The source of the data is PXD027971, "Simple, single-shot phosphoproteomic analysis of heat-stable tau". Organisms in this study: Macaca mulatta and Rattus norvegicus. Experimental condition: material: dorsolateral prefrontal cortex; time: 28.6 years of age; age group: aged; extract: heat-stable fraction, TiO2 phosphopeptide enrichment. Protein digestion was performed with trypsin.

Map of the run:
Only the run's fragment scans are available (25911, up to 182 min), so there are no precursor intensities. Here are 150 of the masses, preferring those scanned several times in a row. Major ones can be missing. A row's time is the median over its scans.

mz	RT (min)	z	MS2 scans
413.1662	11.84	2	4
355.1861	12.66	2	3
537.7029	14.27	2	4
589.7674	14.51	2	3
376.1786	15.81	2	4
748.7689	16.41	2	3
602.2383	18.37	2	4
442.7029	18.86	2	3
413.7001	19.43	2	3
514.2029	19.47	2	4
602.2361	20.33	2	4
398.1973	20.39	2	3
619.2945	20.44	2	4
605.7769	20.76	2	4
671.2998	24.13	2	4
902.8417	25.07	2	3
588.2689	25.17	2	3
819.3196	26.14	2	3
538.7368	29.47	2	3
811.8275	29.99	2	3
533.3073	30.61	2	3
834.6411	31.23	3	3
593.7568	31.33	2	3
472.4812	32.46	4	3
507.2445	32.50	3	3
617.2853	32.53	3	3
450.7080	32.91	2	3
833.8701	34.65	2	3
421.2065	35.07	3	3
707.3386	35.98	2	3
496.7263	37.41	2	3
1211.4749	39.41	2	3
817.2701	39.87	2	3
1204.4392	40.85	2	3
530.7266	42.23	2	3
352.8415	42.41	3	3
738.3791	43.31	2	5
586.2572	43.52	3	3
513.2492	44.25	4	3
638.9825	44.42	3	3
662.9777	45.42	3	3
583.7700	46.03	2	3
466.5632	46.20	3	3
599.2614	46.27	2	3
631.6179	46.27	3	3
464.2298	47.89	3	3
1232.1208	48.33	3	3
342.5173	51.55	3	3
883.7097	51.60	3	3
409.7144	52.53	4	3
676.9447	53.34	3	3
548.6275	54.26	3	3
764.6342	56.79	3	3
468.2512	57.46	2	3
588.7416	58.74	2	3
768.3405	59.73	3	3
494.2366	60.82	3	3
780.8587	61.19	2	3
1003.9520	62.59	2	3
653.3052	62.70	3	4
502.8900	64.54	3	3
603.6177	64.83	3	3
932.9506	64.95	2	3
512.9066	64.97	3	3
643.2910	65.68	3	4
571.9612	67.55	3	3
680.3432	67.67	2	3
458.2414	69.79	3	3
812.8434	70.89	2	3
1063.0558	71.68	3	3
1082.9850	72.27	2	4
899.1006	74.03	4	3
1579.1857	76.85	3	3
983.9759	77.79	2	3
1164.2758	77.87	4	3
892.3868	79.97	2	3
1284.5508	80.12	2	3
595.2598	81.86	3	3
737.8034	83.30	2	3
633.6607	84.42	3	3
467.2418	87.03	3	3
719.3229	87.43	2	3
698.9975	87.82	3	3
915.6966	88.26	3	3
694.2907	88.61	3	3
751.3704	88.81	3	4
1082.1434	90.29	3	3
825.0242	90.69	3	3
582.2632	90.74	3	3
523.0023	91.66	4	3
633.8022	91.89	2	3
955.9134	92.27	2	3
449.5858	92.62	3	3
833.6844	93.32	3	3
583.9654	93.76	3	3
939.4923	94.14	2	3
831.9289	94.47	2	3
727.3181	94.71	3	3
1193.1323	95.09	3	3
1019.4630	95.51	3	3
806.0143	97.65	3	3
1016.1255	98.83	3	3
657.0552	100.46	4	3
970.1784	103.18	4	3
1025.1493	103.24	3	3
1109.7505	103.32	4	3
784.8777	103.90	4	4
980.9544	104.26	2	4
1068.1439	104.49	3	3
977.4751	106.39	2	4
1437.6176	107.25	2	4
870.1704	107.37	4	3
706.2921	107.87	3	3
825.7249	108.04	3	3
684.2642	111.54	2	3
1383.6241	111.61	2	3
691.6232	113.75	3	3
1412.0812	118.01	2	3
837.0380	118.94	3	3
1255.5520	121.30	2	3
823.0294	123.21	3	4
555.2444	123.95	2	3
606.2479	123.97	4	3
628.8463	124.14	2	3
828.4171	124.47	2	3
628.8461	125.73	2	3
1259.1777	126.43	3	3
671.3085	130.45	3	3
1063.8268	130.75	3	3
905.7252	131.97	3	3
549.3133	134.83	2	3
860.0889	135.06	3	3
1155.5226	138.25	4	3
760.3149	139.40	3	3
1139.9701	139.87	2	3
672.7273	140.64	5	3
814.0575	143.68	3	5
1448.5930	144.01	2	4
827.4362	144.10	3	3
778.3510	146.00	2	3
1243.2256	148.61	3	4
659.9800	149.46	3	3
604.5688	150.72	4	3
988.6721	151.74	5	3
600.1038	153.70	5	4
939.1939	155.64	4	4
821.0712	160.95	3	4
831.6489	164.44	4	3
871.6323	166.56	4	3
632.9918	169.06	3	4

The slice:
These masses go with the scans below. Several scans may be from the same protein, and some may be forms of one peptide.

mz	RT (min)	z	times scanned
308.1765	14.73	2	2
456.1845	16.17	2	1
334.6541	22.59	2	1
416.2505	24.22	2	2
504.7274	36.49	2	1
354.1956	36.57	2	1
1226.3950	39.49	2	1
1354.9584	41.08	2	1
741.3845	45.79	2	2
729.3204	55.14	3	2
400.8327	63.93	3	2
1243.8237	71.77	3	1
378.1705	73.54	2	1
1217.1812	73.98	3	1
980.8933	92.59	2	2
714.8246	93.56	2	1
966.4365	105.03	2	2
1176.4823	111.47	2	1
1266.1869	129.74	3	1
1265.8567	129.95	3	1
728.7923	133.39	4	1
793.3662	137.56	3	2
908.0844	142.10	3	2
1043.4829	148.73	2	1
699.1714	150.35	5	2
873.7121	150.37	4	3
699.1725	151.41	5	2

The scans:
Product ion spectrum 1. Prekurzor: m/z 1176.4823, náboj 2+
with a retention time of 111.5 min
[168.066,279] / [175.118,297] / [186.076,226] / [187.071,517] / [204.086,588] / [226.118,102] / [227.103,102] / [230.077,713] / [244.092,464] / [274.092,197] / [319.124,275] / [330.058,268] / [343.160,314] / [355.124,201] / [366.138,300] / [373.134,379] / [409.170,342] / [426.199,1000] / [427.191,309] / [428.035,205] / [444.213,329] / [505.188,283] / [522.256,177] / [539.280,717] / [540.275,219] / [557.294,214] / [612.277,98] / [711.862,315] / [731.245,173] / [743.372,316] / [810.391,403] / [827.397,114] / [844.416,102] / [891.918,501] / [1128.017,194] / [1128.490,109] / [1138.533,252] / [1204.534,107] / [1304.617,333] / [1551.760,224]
Sequence: unknown

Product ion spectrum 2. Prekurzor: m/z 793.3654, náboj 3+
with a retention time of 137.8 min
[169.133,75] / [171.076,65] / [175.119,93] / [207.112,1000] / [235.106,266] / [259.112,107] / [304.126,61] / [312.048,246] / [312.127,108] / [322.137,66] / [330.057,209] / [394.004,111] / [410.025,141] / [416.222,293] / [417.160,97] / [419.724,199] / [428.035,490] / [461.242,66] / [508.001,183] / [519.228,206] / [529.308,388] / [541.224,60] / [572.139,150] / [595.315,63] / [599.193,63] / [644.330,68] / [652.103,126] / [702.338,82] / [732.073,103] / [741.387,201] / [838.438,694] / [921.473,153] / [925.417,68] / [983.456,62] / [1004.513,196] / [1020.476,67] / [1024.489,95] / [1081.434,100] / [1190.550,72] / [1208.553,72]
Sequence: SFSTGADLGHWVTT(+79.97)PPDIPGSR (0.85)
Ion assignments: 175.119 = y1 +R, 416.222 = y4 +PGS, 529.308 = y5 +I, 644.330 = y6 +D, 741.387 = y7 +P, 838.438 = y8 +P, 419.724 = y8++, 235.106 = b2 +SF, 322.137 = b3 +S, 921.473 = y9-H3PO4, 461.242 = y9-H3PO4++, 304.126 = b3-H2O, 207.112 = a2

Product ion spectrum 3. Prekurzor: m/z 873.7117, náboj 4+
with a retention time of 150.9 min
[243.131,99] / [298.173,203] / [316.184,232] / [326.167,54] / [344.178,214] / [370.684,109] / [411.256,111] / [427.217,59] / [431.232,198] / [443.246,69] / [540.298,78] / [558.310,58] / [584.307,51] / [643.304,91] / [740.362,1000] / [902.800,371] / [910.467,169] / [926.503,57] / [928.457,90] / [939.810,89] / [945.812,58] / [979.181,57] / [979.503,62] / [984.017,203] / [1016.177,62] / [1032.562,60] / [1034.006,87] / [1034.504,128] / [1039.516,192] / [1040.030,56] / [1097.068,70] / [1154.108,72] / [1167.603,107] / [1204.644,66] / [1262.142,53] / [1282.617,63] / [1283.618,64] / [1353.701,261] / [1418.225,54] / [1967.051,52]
Sequence: VISLPGSPGPPGAPGQPGVKGDPGPLGPPGIPGPC(+57.02)GPR isolated at M+1 (0.30); else VISLPGSPGPPGAPGQ(+0.98)PGVKGDPGPLGPPGIPGPC(+57.02)GPR (0.25)
Ion assignments, assuming the first: 643.304 = y6, 740.362 = y7 +P, 370.684 = y7++, 427.217 = y8++ +I, 910.467 = y9 +G, 1040.030 = y22++

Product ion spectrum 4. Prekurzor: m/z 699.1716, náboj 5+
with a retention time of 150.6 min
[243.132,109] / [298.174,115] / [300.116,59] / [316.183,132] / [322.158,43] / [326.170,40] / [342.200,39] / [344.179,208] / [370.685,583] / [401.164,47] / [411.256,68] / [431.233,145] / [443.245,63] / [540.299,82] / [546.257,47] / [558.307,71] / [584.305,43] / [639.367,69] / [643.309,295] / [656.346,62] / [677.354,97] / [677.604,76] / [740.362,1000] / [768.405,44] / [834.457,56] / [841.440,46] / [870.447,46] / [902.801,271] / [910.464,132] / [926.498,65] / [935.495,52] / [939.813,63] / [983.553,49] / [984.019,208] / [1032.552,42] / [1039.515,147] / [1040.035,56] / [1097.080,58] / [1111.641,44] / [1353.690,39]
Sequence: VISLPGSPGPPGAPGQPGVKGDPGPLGPPGIPGPC(+57.02)GPR isolated at M+1 (0.55)
Ion assignments: 643.309 = y6, 322.158 = y6++, 740.362 = y7 +P, 370.685 = y7++, 910.464 = y9 +GI

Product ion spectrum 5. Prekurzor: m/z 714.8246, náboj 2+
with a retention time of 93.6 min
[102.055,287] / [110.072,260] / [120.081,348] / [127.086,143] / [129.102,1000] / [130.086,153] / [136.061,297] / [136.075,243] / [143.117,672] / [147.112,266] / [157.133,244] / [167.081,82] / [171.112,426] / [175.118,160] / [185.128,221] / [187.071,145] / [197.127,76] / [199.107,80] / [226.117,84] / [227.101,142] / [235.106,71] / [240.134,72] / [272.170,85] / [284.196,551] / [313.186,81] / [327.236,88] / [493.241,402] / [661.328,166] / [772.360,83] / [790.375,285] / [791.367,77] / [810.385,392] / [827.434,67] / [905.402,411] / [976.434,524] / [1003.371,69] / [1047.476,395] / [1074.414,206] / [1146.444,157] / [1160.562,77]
Sequence: GILAADES(+79.97)VGSMAK (0.98)
Ion assignments: 147.112 = y1 +K, 493.241 = y5, 1003.371 = y9, 1074.414 = y10 +A, 171.112 = b2 +GI, 284.196 = b3 +L, 129.102 = y1-H2O, 130.086 = y1-NH3, 661.328 = y7-H3PO4, 790.375 = y8-H3PO4, 905.402 = y9-H3PO4, 976.434 = y10-H3PO4, 1047.476 = y11-H3PO4, 1160.562 = y12-H3PO4, 143.117 = a2, 157.133 = int. LA-CO, 185.128 = int. LA, 187.071 = int. AD, 102.055 = E immonium

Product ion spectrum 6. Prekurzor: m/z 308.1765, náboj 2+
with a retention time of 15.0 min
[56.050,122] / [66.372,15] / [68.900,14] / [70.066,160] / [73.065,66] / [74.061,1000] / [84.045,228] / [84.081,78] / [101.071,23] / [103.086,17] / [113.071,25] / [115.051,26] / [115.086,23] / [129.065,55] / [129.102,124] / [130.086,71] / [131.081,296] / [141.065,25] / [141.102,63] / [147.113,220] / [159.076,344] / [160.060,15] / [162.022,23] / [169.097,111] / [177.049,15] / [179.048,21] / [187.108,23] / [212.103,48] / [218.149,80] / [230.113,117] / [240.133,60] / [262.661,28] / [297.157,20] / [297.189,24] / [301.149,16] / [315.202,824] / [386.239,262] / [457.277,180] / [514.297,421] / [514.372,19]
Sequence: TGAAPAK (0.99)
Ion assignments: 147.113 = y1 +K, 218.149 = y2 +A, 315.202 = y3 +P, 386.239 = y4 +A, 457.277 = y5 +A, 514.297 = y6 +G, 159.076 = b2 +TG, 230.113 = b3 +A, 301.149 = b4 +A, 129.102 = y1-H2O, 130.086 = y1-NH3, 297.189 = y3-H2O, 141.065 = b2-H2O, 212.103 = b3-H2O, 74.061 = a1, 131.081 = a2, 101.071 = int. GA-CO, 129.065 = int. GA, 141.102 = int. AP-CO, 169.097 = int. AP, 240.133 = int. AAP, 297.157 = int. GAAP, 70.066 = P immonium, 84.081 = K-NH3 immonium

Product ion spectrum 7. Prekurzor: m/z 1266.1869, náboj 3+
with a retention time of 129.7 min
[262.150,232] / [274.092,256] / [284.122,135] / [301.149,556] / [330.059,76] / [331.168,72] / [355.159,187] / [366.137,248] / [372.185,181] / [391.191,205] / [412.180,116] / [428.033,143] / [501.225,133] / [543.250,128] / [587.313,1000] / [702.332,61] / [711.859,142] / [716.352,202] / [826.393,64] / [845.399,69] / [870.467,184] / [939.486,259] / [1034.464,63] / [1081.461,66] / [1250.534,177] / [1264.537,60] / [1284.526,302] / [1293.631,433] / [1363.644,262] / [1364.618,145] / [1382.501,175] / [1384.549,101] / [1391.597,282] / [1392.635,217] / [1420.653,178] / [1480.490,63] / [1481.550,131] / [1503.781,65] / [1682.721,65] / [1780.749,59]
Sequence: APEPLGPEDQSELGPEQLEAEVGES(+79.97)S(+79.97)DEEPVESR isolated at M+1 (0.70); else APEPLGPEDQSELGPEQ(+0.98)LEAEVGES(+79.97)S(+79.97)DEEPVESR (0.15)
Ion assignments, assuming the first: 262.150 = y2 +SR, 391.191 = y3 +E, 587.313 = y5 +PV, 716.352 = y6 +E, 845.399 = y7 +E, 1480.490 = y12, 1034.464 = b10, 1250.534 = b12 +SE, 1363.644 = b13 +L, 1420.653 = b14 +G, 1382.501 = y12-H3PO4, 1481.550 = y13-H3PO4, 284.122 = int. GPE, 355.159 = int. PEQ, 412.180 = int. GPEQ

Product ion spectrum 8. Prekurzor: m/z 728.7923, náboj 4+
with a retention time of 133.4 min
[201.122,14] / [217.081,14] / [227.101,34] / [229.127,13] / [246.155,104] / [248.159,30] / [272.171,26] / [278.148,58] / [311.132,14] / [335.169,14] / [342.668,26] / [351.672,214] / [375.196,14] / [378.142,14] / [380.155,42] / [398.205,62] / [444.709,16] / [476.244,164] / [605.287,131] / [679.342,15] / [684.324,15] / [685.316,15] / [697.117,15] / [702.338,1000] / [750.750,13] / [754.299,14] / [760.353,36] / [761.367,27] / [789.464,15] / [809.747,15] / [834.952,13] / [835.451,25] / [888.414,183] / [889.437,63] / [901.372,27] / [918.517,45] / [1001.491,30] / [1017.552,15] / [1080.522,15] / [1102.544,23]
Sequence: NLDAKRNQPS(+79.97)EGTC(+57.02)MC(+57.02)TS(+79.97)EPTEAR (0.15); else NLDAKRNQPS(+79.97)EGTC(+57.02)MC(+57.02)T(+79.97)SPETEAR (0.10); else NLDAKRNQPSEGT(+79.97)C(+57.02)MC(+57.02)TS(+79.97)EPTEAR (0.10); else NLDAKRNQPS(+79.97)EGT(+79.97)C(+57.02)MC(+57.02)TSEPTEAR (0.05)
Ion assignments, assuming the first: 246.155 = y2 +AR, 375.196 = y3 +E, 476.244 = y4 +T, 702.338 = y6 +EP, 351.672 = y6++, 229.127 = y2-NH3, 278.148 = y5-H2O++, 684.324 = y6-H2O, 685.316 = y6-NH3, 342.668 = y6-H2O++, 398.205 = b7-NH3++, 227.101 = int. EP

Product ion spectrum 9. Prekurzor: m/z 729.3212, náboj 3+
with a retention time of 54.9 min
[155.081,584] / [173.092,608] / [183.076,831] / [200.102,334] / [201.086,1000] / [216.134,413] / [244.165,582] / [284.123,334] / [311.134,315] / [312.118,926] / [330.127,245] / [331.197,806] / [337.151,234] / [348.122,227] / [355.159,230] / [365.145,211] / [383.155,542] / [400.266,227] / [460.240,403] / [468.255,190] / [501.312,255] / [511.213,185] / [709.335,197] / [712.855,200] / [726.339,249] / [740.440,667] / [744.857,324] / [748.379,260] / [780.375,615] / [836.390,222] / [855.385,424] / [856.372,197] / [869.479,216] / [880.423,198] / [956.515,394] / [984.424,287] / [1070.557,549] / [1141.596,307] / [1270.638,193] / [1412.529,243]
Sequence: EAEAQAAM(+15.99)EANSEGS(+79.97)LTRPK (0.95)
Ion assignments: 244.165 = y2 +PK, 400.266 = y3 +R, 501.312 = y4 +T, 201.086 = b2 +EA, 330.127 = b3 +E, 740.440 = y7-H3PO4, 869.479 = y8-H3PO4, 956.515 = y9-H3PO4, 1070.557 = y10-H3PO4, 1141.596 = y11-H3PO4, 1270.638 = y12-H3PO4, 709.335 = y13-H3PO4++, 744.857 = y14-H3PO4++, 780.375 = y15-H3PO4++, 984.424 = y18-H2O++, 183.076 = b2-H2O, 312.118 = b3-H2O, 383.155 = b4-H2O, 511.213 = b5-H2O, 173.092 = a2, 200.102 = int. AQ, 348.122 = int. AM(+15.99)E

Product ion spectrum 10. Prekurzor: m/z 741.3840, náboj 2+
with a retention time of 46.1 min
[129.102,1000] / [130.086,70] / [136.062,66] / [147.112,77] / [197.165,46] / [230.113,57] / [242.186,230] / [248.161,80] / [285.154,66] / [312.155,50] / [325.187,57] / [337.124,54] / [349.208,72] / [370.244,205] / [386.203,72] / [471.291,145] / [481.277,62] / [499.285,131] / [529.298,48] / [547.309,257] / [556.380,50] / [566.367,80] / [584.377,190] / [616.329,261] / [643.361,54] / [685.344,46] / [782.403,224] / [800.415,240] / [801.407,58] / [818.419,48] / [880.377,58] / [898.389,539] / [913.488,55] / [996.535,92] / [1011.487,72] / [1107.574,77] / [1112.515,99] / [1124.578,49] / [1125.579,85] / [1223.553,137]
Sequence: IKQTLPSS(+79.97)PTTTK (0.98)
Ion assignments: 147.112 = y1 +K, 248.161 = y2 +T, 349.208 = y3 +T, 547.309 = y5 +PT, 898.389 = y8 +PSS(+79.97), 1011.487 = y9 +L, 1112.515 = y10 +T, 242.186 = b2 +IK, 370.244 = b3 +Q, 471.291 = b4 +T, 584.377 = b5 +L, 129.102 = y1-H2O, 130.086 = y1-NH3, 529.298 = y5-H2O, 616.329 = y6-H3PO4, 800.415 = y8-H3PO4, 880.377 = y8-H2O, 913.488 = y9-H3PO4, 1223.553 = y11-NH3, 566.367 = b5-H2O, 556.380 = a5, 230.113 = int. QT

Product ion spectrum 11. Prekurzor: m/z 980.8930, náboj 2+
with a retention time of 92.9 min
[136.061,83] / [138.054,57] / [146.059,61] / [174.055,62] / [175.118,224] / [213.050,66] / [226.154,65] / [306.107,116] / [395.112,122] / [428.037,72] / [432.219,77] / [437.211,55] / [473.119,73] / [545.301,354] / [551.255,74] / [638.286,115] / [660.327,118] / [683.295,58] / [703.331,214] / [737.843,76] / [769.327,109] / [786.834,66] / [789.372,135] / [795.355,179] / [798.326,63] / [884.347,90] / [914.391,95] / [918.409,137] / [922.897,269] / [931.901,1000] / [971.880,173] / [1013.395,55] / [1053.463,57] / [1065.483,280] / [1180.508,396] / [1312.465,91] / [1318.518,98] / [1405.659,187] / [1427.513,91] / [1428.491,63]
Sequence: none found

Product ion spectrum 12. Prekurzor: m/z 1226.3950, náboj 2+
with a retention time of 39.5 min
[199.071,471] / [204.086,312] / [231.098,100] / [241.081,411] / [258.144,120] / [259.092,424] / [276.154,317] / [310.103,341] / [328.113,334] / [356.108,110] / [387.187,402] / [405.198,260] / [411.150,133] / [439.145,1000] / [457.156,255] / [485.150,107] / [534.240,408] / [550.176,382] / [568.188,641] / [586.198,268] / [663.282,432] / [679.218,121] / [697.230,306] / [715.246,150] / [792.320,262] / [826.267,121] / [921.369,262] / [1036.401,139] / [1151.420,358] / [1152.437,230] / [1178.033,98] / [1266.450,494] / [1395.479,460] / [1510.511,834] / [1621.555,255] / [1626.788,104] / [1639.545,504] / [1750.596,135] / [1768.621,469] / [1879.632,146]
Sequence: EES(+79.97)EEEEDEDDDEEEEEEK (0.99)
Ion assignments: 276.154 = y2 +EK, 405.198 = y3 +E, 534.240 = y4 +E, 663.282 = y5 +E, 792.320 = y6 +E, 921.369 = y7 +E, 1036.401 = y8 +D, 1151.420 = y9 +D, 1266.450 = y10 +D, 1395.479 = y11 +E, 1510.511 = y12 +D, 1639.545 = y13 +E, 1768.621 = y14 +E, 259.092 = b2 +EE, 258.144 = y2-H2O, 387.187 = y3-H2O, 1621.555 = y13-H2O, 1750.596 = y14-H2O, 1879.632 = y15-H2O, 241.081 = b2-H2O, 328.113 = b3-H3PO4, 457.156 = b4-H3PO4, 586.198 = b5-H3PO4, 715.246 = b6-H3PO4, 231.098 = a2

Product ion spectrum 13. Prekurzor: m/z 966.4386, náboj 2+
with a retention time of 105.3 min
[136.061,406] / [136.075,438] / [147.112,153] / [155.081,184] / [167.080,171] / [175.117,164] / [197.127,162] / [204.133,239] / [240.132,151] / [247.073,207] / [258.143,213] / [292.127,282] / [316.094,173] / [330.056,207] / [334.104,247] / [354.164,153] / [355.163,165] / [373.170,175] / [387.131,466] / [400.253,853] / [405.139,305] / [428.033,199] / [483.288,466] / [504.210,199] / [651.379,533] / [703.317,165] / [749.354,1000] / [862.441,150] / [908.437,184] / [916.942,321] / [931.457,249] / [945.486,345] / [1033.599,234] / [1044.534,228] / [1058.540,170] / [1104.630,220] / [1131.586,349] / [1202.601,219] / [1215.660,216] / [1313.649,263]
Sequence: MDSAVQASLS(+79.97)LPAT(+79.97)PVGK (0.80); else MDSAVQAS(+79.97)LSLPAT(+79.97)PVGK (0.10)
Ion assignments, assuming the first: 147.112 = y1 +K, 204.133 = y2 +G, 400.253 = y4 +PV, 749.354 = y7 +PAT(+79.97), 862.441 = y8 +L, 247.073 = b2 +MD, 334.104 = b3 +S, 405.139 = b4 +A, 504.210 = b5 +V, 483.288 = y5-H3PO4, 651.379 = y7-H3PO4, 931.457 = y9-H3PO4, 1044.534 = y10-H3PO4, 1202.601 = y12-H3PO4, 316.094 = b3-H2O, 387.131 = b4-H2O, 197.127 = int. PV, 240.132 = int. SAV-H2O, 258.143 = int. SAV, 373.170 = int. DSAV

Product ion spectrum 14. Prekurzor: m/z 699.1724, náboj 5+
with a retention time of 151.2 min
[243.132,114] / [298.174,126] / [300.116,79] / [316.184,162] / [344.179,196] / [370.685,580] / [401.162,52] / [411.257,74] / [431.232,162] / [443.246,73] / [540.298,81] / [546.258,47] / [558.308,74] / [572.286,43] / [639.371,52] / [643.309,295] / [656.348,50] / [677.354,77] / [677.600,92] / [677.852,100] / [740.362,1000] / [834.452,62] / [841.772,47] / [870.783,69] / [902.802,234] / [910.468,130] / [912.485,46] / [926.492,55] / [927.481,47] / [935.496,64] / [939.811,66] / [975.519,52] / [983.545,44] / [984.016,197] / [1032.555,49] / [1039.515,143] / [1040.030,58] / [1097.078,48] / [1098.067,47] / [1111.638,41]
Sequence: VISLPGSPGPPGAPGQPGVKGDPGPLGPPGIPGPC(+57.02)GPR isolated at M+1 (0.55)
Ion assignments: 643.309 = y6, 740.362 = y7 +P, 370.685 = y7++, 910.468 = y9 +GI, 975.519 = y32+++, 983.545 = b22++, 677.852 = y14-NH3++

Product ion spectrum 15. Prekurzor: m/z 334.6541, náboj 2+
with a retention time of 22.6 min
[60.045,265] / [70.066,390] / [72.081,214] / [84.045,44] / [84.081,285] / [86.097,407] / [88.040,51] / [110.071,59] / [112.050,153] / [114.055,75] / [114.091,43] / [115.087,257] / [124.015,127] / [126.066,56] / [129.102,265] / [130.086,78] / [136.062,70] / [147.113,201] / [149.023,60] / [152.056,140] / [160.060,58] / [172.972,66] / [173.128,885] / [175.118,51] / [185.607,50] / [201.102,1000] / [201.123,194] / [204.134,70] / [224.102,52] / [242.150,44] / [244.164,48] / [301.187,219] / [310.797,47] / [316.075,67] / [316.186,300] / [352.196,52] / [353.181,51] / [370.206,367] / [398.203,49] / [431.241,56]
Sequence: unidentified

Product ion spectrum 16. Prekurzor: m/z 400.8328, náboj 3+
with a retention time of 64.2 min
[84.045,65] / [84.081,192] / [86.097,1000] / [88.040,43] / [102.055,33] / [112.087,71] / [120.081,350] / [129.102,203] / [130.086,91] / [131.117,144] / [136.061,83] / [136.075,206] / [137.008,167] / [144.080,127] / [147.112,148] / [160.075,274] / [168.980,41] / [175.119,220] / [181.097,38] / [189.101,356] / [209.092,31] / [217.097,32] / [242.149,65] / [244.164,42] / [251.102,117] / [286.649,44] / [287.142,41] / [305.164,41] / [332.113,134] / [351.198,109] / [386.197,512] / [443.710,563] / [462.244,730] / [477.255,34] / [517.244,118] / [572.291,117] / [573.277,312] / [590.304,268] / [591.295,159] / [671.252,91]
Sequence: S(+79.97)FDYNYRR (0.99)
Ion assignments: 175.119 = y1 +R, 386.197 = y5++, 443.710 = y6++ +D, 517.244 = y7++ +F, 477.255 = y3-NH3, 591.295 = y4-NH3, 217.097 = b2-H3PO4, 88.040 = D immonium, 112.087 = R-NH3 immonium, 120.081 = F immonium, 136.075 = Y immonium

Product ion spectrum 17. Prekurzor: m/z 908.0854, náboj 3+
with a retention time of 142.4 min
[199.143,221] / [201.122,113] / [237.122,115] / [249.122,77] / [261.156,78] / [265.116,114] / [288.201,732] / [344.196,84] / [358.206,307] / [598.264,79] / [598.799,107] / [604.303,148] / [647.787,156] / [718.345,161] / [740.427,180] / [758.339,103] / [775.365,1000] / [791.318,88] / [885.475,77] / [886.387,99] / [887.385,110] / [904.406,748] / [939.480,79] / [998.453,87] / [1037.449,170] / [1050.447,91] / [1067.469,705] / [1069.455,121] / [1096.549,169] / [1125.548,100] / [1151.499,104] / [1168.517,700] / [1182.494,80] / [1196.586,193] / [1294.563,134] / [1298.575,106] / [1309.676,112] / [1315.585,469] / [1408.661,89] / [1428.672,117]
Sequence: VVTEKS(+79.97)PTDWALFTYEGNSNDIR (0.85); else VVT(+79.97)EKSPTDWALFTYEGNSNDIR (0.10); else VVTEKSPT(+79.97)DWALFTYEGNSNDIR (0.05)
Ion assignments, assuming the first: 288.201 = y2 +IR, 604.303 = y5 +SND, 718.345 = y6 +N, 775.365 = y7 +G, 904.406 = y8 +E, 1067.469 = y9 +Y, 1168.517 = y10 +T, 1315.585 = y11 +F, 1428.672 = y12 +L, 199.143 = b2 +VV, 1037.449 = b9, 1294.563 = b11 +WA, 647.787 = b11++, 758.339 = y7-NH3, 887.385 = y8-NH3, 1050.447 = y9-NH3, 1151.499 = y10-NH3, 939.480 = b9-H3PO4, 1125.548 = b10-H3PO4, 1196.586 = b11-H3PO4, 598.799 = b11-H3PO4++, 1309.676 = b12-H3PO4, 201.122 = int. VT, 237.122 = int. TY-CO, 249.122 = int. FT, 261.156 = int. LF, 265.116 = int. TY

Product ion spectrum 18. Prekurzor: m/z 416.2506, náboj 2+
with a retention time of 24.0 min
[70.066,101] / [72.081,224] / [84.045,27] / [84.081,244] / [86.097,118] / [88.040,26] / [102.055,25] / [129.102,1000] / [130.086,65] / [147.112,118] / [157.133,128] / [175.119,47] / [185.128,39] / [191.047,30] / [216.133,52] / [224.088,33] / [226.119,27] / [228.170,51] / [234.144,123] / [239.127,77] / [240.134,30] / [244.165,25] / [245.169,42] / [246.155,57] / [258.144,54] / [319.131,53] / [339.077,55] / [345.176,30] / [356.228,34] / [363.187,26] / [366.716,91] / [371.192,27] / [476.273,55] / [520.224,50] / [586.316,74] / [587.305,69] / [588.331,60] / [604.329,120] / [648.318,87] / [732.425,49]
Sequence: VKQIESK (0.90)
Ion assignments: 147.112 = y1 +K, 234.144 = y2 +S, 363.187 = y3 +E, 476.273 = y4 +I, 604.329 = y5 +Q, 732.425 = y6 +K, 366.716 = y6++, 228.170 = b2 +VK, 356.228 = b3 +Q, 129.102 = y1-H2O, 130.086 = y1-NH3, 216.133 = y2-H2O, 345.176 = y3-H2O, 586.316 = y5-H2O, 587.305 = y5-NH3, 371.192 = int. QIE, 72.081 = V immonium, 84.045 = E-H2O immonium, 84.081 = K-NH3 immonium, 86.097 = L/I immonium, 102.055 = E immonium

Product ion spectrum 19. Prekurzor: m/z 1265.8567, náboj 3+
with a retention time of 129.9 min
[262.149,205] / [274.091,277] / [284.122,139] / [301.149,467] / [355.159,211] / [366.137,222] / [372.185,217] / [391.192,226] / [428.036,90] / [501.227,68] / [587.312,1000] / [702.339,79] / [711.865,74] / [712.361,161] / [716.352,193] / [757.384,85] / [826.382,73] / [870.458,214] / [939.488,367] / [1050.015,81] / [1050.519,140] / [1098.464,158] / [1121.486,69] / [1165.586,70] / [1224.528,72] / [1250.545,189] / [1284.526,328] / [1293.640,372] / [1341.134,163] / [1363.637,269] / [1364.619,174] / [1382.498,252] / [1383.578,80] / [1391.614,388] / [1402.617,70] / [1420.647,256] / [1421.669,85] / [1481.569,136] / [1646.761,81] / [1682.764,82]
Sequence: APEPLGPEDQSELGPEQLEAEVGES(+79.97)S(+79.97)DEEPVESR (0.90)
Ion assignments: 262.149 = y2 +SR, 391.192 = y3 +E, 587.312 = y5 +PV, 716.352 = y6 +E, 1250.545 = b12, 1363.637 = b13 +L, 1420.647 = b14 +G, 1646.761 = b16 +PE, 1382.498 = y12-H3PO4, 1481.569 = y13-H3PO4, 1224.528 = y22-H3PO4++, 284.122 = int. GPE, 355.159 = int. PEQ

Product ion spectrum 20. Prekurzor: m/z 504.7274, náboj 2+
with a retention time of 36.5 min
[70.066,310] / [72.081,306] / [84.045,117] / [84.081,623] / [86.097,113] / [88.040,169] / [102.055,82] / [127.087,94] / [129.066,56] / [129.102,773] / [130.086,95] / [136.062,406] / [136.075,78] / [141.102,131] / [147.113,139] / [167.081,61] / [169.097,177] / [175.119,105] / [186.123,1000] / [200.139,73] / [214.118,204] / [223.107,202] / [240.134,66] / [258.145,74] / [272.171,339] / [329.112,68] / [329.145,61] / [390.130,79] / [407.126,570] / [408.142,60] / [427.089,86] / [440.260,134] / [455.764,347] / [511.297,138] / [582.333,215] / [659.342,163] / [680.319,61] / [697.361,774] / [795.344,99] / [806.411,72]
Sequence: NVDAAVS(+79.97)PR (0.99)
Ion assignments: 175.119 = y1 +R, 272.171 = y2 +P, 680.319 = y6, 795.344 = y7 +D, 214.118 = b2 +NV, 329.145 = b3 +D, 440.260 = y4-H3PO4, 511.297 = y5-H3PO4, 582.333 = y6-H3PO4, 697.361 = y7-H3PO4, 186.123 = a2, 70.066 = P immonium, 72.081 = V immonium, 88.040 = D immonium

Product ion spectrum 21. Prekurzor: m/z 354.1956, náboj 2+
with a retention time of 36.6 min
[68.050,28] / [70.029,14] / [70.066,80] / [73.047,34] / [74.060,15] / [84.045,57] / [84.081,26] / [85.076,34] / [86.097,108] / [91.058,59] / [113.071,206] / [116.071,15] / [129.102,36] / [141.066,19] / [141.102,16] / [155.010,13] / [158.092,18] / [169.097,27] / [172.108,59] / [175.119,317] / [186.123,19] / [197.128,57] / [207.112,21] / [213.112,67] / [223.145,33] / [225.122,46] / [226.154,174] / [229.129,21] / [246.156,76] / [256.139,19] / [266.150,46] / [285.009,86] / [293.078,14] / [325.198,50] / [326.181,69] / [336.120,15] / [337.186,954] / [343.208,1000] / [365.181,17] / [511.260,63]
Sequence: (+42.01)-PPGAPAR (0.98)
Ion assignments: 175.119 = y1 +R, 246.156 = y2 +A, 343.208 = y3 +P, 365.181 = b4, 158.092 = y1-NH3, 229.129 = y2-NH3, 325.198 = y3-H2O, 326.181 = y3-NH3, 266.150 = a3, 337.186 = a4, 141.102 = int. AP-CO, 169.097 = int. AP, 70.066 = P immonium

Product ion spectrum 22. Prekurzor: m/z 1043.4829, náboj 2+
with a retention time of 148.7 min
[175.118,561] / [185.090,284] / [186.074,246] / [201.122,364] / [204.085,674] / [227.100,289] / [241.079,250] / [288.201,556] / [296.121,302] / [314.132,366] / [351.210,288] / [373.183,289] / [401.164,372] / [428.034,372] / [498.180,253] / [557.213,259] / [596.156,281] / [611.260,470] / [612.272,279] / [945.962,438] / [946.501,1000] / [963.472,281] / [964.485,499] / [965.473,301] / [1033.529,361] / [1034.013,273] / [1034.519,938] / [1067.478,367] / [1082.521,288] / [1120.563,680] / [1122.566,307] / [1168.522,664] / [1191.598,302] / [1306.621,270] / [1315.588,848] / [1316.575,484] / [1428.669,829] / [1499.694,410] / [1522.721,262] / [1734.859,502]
Against scan 17, the neutral mass is about 636.28 Da lighter. The peaks in common include scan 17's y2, y9, y10, y11 and y12. Shifted by that mass: scan 17's b9 to 401.164 (b4 here).
Sequence: SPTDWALFTYEGNSNDIR (0.99)
Ion assignments: 175.118 = y1 +R, 288.201 = y2 +I, 1067.478 = y9, 1168.522 = y10 +T, 1315.588 = y11 +F, 1428.669 = y12 +L, 1499.694 = y13 +A, 185.090 = b2 +SP, 401.164 = b4 +TD, 296.121 = int. PTD-H2O, 314.132 = int. PTD

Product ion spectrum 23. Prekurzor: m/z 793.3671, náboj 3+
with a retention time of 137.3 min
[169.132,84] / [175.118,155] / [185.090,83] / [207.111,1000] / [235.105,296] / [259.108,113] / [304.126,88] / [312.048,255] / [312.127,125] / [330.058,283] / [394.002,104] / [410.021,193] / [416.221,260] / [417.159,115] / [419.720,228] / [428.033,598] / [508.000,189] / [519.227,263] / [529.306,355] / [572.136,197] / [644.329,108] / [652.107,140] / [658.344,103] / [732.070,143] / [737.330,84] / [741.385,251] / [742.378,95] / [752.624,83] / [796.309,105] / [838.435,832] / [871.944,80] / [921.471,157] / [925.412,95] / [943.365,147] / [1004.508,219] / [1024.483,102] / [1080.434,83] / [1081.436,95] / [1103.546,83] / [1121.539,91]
The same precursor as scan 2. Recurring here: scan 2's b2, y1, y4, y5, y6, y7, y8 and y8++.
Sequence: SFSTGADLGHWVTT(+79.97)PPDIPGSR (0.75); else SFSTGADLGHWVT(+79.97)TPPDIPGSR (0.05)
Ion assignments, assuming the first: 175.118 = y1 +R, 416.221 = y4 +PGS, 529.306 = y5 +I, 644.329 = y6 +D, 741.385 = y7 +P, 838.435 = y8 +P, 419.720 = y8++, 235.105 = b2 +SF, 921.471 = y9-H3PO4, 304.126 = b3-H2O, 207.111 = a2

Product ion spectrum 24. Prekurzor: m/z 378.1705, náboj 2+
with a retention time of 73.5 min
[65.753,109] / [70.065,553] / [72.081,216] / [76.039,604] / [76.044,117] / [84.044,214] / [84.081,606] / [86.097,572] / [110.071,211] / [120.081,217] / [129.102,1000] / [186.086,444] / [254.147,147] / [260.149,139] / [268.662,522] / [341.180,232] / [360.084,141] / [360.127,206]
Sequence: ANITS(+79.97)LG (0.70); else ANIT(+79.97)SLG (0.20)
Ion assignments, assuming the first: 76.039 = y1 +G, 186.086 = b2 +AN, 86.097 = L/I immonium

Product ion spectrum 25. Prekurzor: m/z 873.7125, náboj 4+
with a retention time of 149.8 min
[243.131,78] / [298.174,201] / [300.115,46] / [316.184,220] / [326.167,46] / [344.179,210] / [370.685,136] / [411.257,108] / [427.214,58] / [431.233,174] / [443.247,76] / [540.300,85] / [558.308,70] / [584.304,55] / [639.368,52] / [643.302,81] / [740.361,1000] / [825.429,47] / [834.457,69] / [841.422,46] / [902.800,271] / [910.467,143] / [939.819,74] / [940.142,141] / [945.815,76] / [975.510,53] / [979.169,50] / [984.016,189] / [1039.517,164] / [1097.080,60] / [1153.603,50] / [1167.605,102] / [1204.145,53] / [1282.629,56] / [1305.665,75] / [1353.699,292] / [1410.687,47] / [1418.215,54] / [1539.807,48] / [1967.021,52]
Sequence: VISLPGSPGPPGAPGQPGVKGDPGPLGPPGIPGPC(+57.02)GPR isolated at M+1 (0.55)
Ion assignments: 643.302 = y6, 740.361 = y7 +P, 370.685 = y7++, 910.467 = y9 +GI, 975.510 = y32+++, 1539.807 = y34++ +PG

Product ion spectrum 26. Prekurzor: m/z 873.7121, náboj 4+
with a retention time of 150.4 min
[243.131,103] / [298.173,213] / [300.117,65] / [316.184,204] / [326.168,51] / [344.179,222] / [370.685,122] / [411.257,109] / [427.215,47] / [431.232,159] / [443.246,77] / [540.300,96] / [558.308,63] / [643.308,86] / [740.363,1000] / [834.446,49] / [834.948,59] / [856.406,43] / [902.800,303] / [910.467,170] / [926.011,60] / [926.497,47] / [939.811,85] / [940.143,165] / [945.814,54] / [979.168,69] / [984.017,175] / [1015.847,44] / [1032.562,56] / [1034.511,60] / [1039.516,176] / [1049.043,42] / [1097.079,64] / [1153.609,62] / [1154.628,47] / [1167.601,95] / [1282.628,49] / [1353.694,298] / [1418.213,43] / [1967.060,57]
Sequence: VISLPGSPGPPGAPGQPGVKGDPGPLGPPGIPGPC(+57.02)GPR isolated at M+1 (0.45); else VISLPGSPGPPGAPGQ(+0.98)PGVKGDPGPLGPPGIPGPC(+57.02)GPR (0.15)
Ion assignments, assuming the first: 643.308 = y6, 740.363 = y7 +P, 370.685 = y7++, 910.467 = y9 +GI, 926.011 = b21++

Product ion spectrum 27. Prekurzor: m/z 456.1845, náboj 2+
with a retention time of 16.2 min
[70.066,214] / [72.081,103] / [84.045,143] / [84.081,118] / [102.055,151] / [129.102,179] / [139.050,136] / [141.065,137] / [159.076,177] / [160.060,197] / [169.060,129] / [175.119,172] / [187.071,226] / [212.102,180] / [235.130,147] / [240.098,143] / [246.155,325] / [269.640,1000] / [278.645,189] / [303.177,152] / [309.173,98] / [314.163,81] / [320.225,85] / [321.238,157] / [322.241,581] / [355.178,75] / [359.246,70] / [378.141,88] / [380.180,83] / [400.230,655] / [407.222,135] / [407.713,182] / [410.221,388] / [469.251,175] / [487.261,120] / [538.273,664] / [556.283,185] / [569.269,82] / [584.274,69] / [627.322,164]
Sequence: GEAS(+79.97)PQSR (0.95); else GEASPQS(+79.97)R (0.05)
Ion assignments, assuming the first: 175.119 = y1 +R, 487.261 = y4 +PQS, 187.071 = b2 +GE, 469.251 = y4-H2O, 235.130 = y4-H2O++, 556.283 = y5-H3PO4, 278.645 = y5-H3PO4++, 627.322 = y6-H3PO4, 314.163 = y6-H3PO4++, 169.060 = b2-H2O, 240.098 = b3-H2O, 159.076 = a2, 70.066 = P immonium, 84.045 = E-H2O immonium, 102.055 = E immonium

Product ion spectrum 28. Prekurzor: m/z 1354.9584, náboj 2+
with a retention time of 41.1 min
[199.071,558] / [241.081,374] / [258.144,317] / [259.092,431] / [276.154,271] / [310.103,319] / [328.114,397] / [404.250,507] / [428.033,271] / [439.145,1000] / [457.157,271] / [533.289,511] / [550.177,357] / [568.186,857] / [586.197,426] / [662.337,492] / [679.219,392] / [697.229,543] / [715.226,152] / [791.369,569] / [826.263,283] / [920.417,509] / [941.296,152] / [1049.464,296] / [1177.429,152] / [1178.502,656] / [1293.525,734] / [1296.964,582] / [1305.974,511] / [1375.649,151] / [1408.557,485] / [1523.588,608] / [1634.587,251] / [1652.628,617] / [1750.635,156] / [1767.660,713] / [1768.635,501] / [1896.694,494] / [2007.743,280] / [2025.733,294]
Relative to scan 12, this peptide measures about 257.13 Da heavier. Shared peaks include scan 12's b2 and y2. Shifted by that mass: that scan's y3 to 662.337 (y5 here), y4 to 791.369 (y6 here), y5 to 920.417 (y7 here), y6 to 1049.464 (y8 here), y7 to 1178.502 (y9 here).
Sequence: EES(+79.97)EEEEDEDDDEEEEEEKEK (0.99)
Ion assignments: 276.154 = y2 +EK, 404.250 = y3 +K, 533.289 = y4 +E, 662.337 = y5 +E, 791.369 = y6 +E, 920.417 = y7 +E, 1049.464 = y8 +E, 1178.502 = y9 +E, 1293.525 = y10 +D, 1408.557 = y11 +D, 1523.588 = y12 +D, 1652.628 = y13 +E, 1767.660 = y14 +D, 1896.694 = y15 +E, 2025.733 = y16 +E, 259.092 = b2 +EE, 258.144 = y2-H2O, 1750.635 = y14-NH3, 2007.743 = y16-H2O, 241.081 = b2-H2O, 328.114 = b3-H3PO4, 457.157 = b4-H3PO4, 586.197 = b5-H3PO4, 1305.974 = parent-H3PO4++

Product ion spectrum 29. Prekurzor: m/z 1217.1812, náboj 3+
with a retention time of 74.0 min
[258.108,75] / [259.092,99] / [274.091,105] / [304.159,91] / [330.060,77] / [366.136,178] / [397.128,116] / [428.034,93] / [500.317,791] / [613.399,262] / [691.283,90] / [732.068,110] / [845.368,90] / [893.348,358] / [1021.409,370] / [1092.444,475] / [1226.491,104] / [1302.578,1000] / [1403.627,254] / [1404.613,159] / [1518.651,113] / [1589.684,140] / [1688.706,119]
Sequence: TSSSSSDSSTNLHSPNPSDDGADTPLAQSDEEEER (0.90)
Ion assignments: 304.159 = y2 +ER, 691.283 = y5 +EEE, 893.348 = y7 +SD, 1021.409 = y8 +Q, 1092.444 = y9 +A, 1302.578 = y11 +PL, 1403.627 = y12 +T, 1518.651 = y13 +D, 258.108 = b3-H2O, 259.092 = int. EE

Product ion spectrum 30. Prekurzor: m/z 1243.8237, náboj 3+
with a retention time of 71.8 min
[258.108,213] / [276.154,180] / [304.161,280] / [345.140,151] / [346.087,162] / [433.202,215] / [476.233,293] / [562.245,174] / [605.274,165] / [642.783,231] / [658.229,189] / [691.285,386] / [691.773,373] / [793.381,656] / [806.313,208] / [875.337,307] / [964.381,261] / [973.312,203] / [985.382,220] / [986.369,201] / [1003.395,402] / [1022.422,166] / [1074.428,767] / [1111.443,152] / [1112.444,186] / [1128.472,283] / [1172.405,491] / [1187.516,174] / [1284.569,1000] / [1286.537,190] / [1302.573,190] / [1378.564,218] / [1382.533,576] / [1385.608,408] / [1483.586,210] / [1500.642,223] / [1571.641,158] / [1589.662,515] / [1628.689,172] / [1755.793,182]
Compared with scan 29, the neutral mass is about 79.93 Da heavier. Recurring here: scan 29's y2 and y5. Moved by the same mass: that scan's y11 to 1382.533, y12 to 1483.586.
Sequence: TSSSSSDSSTNLHSPNPSDDGADTPLAQS(+79.97)DEEEER (0.90)
Ion assignments: 304.161 = y2 +ER, 433.202 = y3 +E, 562.245 = y4 +E, 691.285 = y5 +E, 806.313 = y6 +D, 973.312 = y7 +S(+79.97), 1172.405 = y9 +AQ, 1382.533 = y11 +PL, 691.773 = y11++, 1483.586 = y12 +T, 1378.564 = b14, 1589.662 = b16 +PN, 875.337 = y7-H3PO4, 1003.395 = y8-H3PO4, 1074.428 = y9-H3PO4, 1187.516 = y10-H3PO4, 1284.569 = y11-H3PO4, 642.783 = y11-H3PO4++, 1385.608 = y12-H3PO4, 1500.642 = y13-H3PO4, 1628.689 = y15-H3PO4, 258.108 = b3-H2O, 345.140 = b4-H2O, 1571.641 = b16-H2O

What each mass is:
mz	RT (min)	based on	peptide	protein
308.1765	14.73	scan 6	TGAAPAK	DLST
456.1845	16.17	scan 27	GEAS(+79.97)PQSR (site uncertain)	a variant or close relative of DBNL
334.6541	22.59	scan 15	not assigned	-
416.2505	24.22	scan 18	VKQIESK	-
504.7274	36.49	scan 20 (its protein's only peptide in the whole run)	NVDAAVS(+79.97)PR	SPEN (rests on one peptide)
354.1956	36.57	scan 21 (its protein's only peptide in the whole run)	(+42.01)-PPGAPAR	Pkd1 (rests on one peptide)
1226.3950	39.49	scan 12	EES(+79.97)EEEEDEDDDEEEEEEK	DEK
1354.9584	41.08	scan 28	EES(+79.97)EEEEDEDDDEEEEEEKEK	DEK
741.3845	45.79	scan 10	IKQTLPSS(+79.97)PTTTK	NOVA1
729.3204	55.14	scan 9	EAEAQAAM(+15.99)EANSEGS(+79.97)LTRPK	CPLX1
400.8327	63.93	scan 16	S(+79.97)FDYNYRR	SRSF10
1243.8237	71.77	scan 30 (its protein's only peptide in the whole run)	TSSSSSDSSTNLHSPNPSDDGADTPLAQS(+79.97)DEEEER	DBNDD2 (rests on one peptide)
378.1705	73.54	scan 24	ANITS(+79.97)LG (site uncertain)	Dihydropyrimidinase-related protein 2 (G7N0R4) (or a close relative)
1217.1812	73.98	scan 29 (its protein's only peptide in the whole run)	TSSSSSDSSTNLHSPNPSDDGADTPLAQSDEEEER	DBNDD2 (rests on one peptide)
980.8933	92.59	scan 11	not assigned	-
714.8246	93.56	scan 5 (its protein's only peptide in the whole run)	GILAADES(+79.97)VGSMAK	Fructose-bisphosphate aldolase (A0A8J8Y737) (rests on one peptide)
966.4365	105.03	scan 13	MDSAVQASLS(+79.97)LPAT(+79.97)PVGK (site uncertain)	NDEL1
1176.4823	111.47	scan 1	not assigned	-
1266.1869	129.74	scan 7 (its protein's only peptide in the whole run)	APEPLGPEDQSELGPEQLEAEVGES(+79.97)S(+79.97)DEEPVESR isolated at M+1 (uncertain)	CAVIN3 (rests on one peptide)
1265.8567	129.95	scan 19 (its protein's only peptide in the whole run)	APEPLGPEDQSELGPEQLEAEVGES(+79.97)S(+79.97)DEEPVESR	CAVIN3 (rests on one peptide)
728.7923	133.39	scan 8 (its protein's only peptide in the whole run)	NLDAKRNQPS(+79.97)EGTC(+57.02)MC(+57.02)TS(+79.97)EPTEAR (only a guess)	Ccl24, if the peptide is right (rests on one peptide)
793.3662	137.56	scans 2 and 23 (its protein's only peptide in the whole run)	SFSTGADLGHWVTT(+79.97)PPDIPGSR	SLC25A46 (rests on one peptide)
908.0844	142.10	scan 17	VVTEKS(+79.97)PTDWALFTYEGNSNDIR (site uncertain)	DBNL
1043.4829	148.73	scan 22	SPTDWALFTYEGNSNDIR	DBNL
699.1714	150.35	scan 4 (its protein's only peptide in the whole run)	VISLPGSPGPPGAPGQPGVKGDPGPLGPPGIPGPC(+57.02)GPR isolated at M+1 (uncertain)	Col4a3, if the peptide is right (rests on one peptide)
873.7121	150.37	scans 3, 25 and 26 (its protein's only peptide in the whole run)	VISLPGSPGPPGAPGQPGVKGDPGPLGPPGIPGPC(+57.02)GPR isolated at M+1 (uncertain)	Col4a3, if the peptide is right (rests on one peptide)
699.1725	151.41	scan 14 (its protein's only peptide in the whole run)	VISLPGSPGPPGAPGQPGVKGDPGPLGPPGIPGPC(+57.02)GPR isolated at M+1 (uncertain)	Col4a3, if the peptide is right (rests on one peptide)

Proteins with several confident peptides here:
- Scans 12 and 28: 2 peptides of Protein DEK (DEK, H9ESD0). These scans cover residues 30-50 of its 375 residues.
- Scans 17, 22 and 27: 3 peptides of Drebrin-like protein (DBNL, A0A1D5QWS7) or of its close relatives.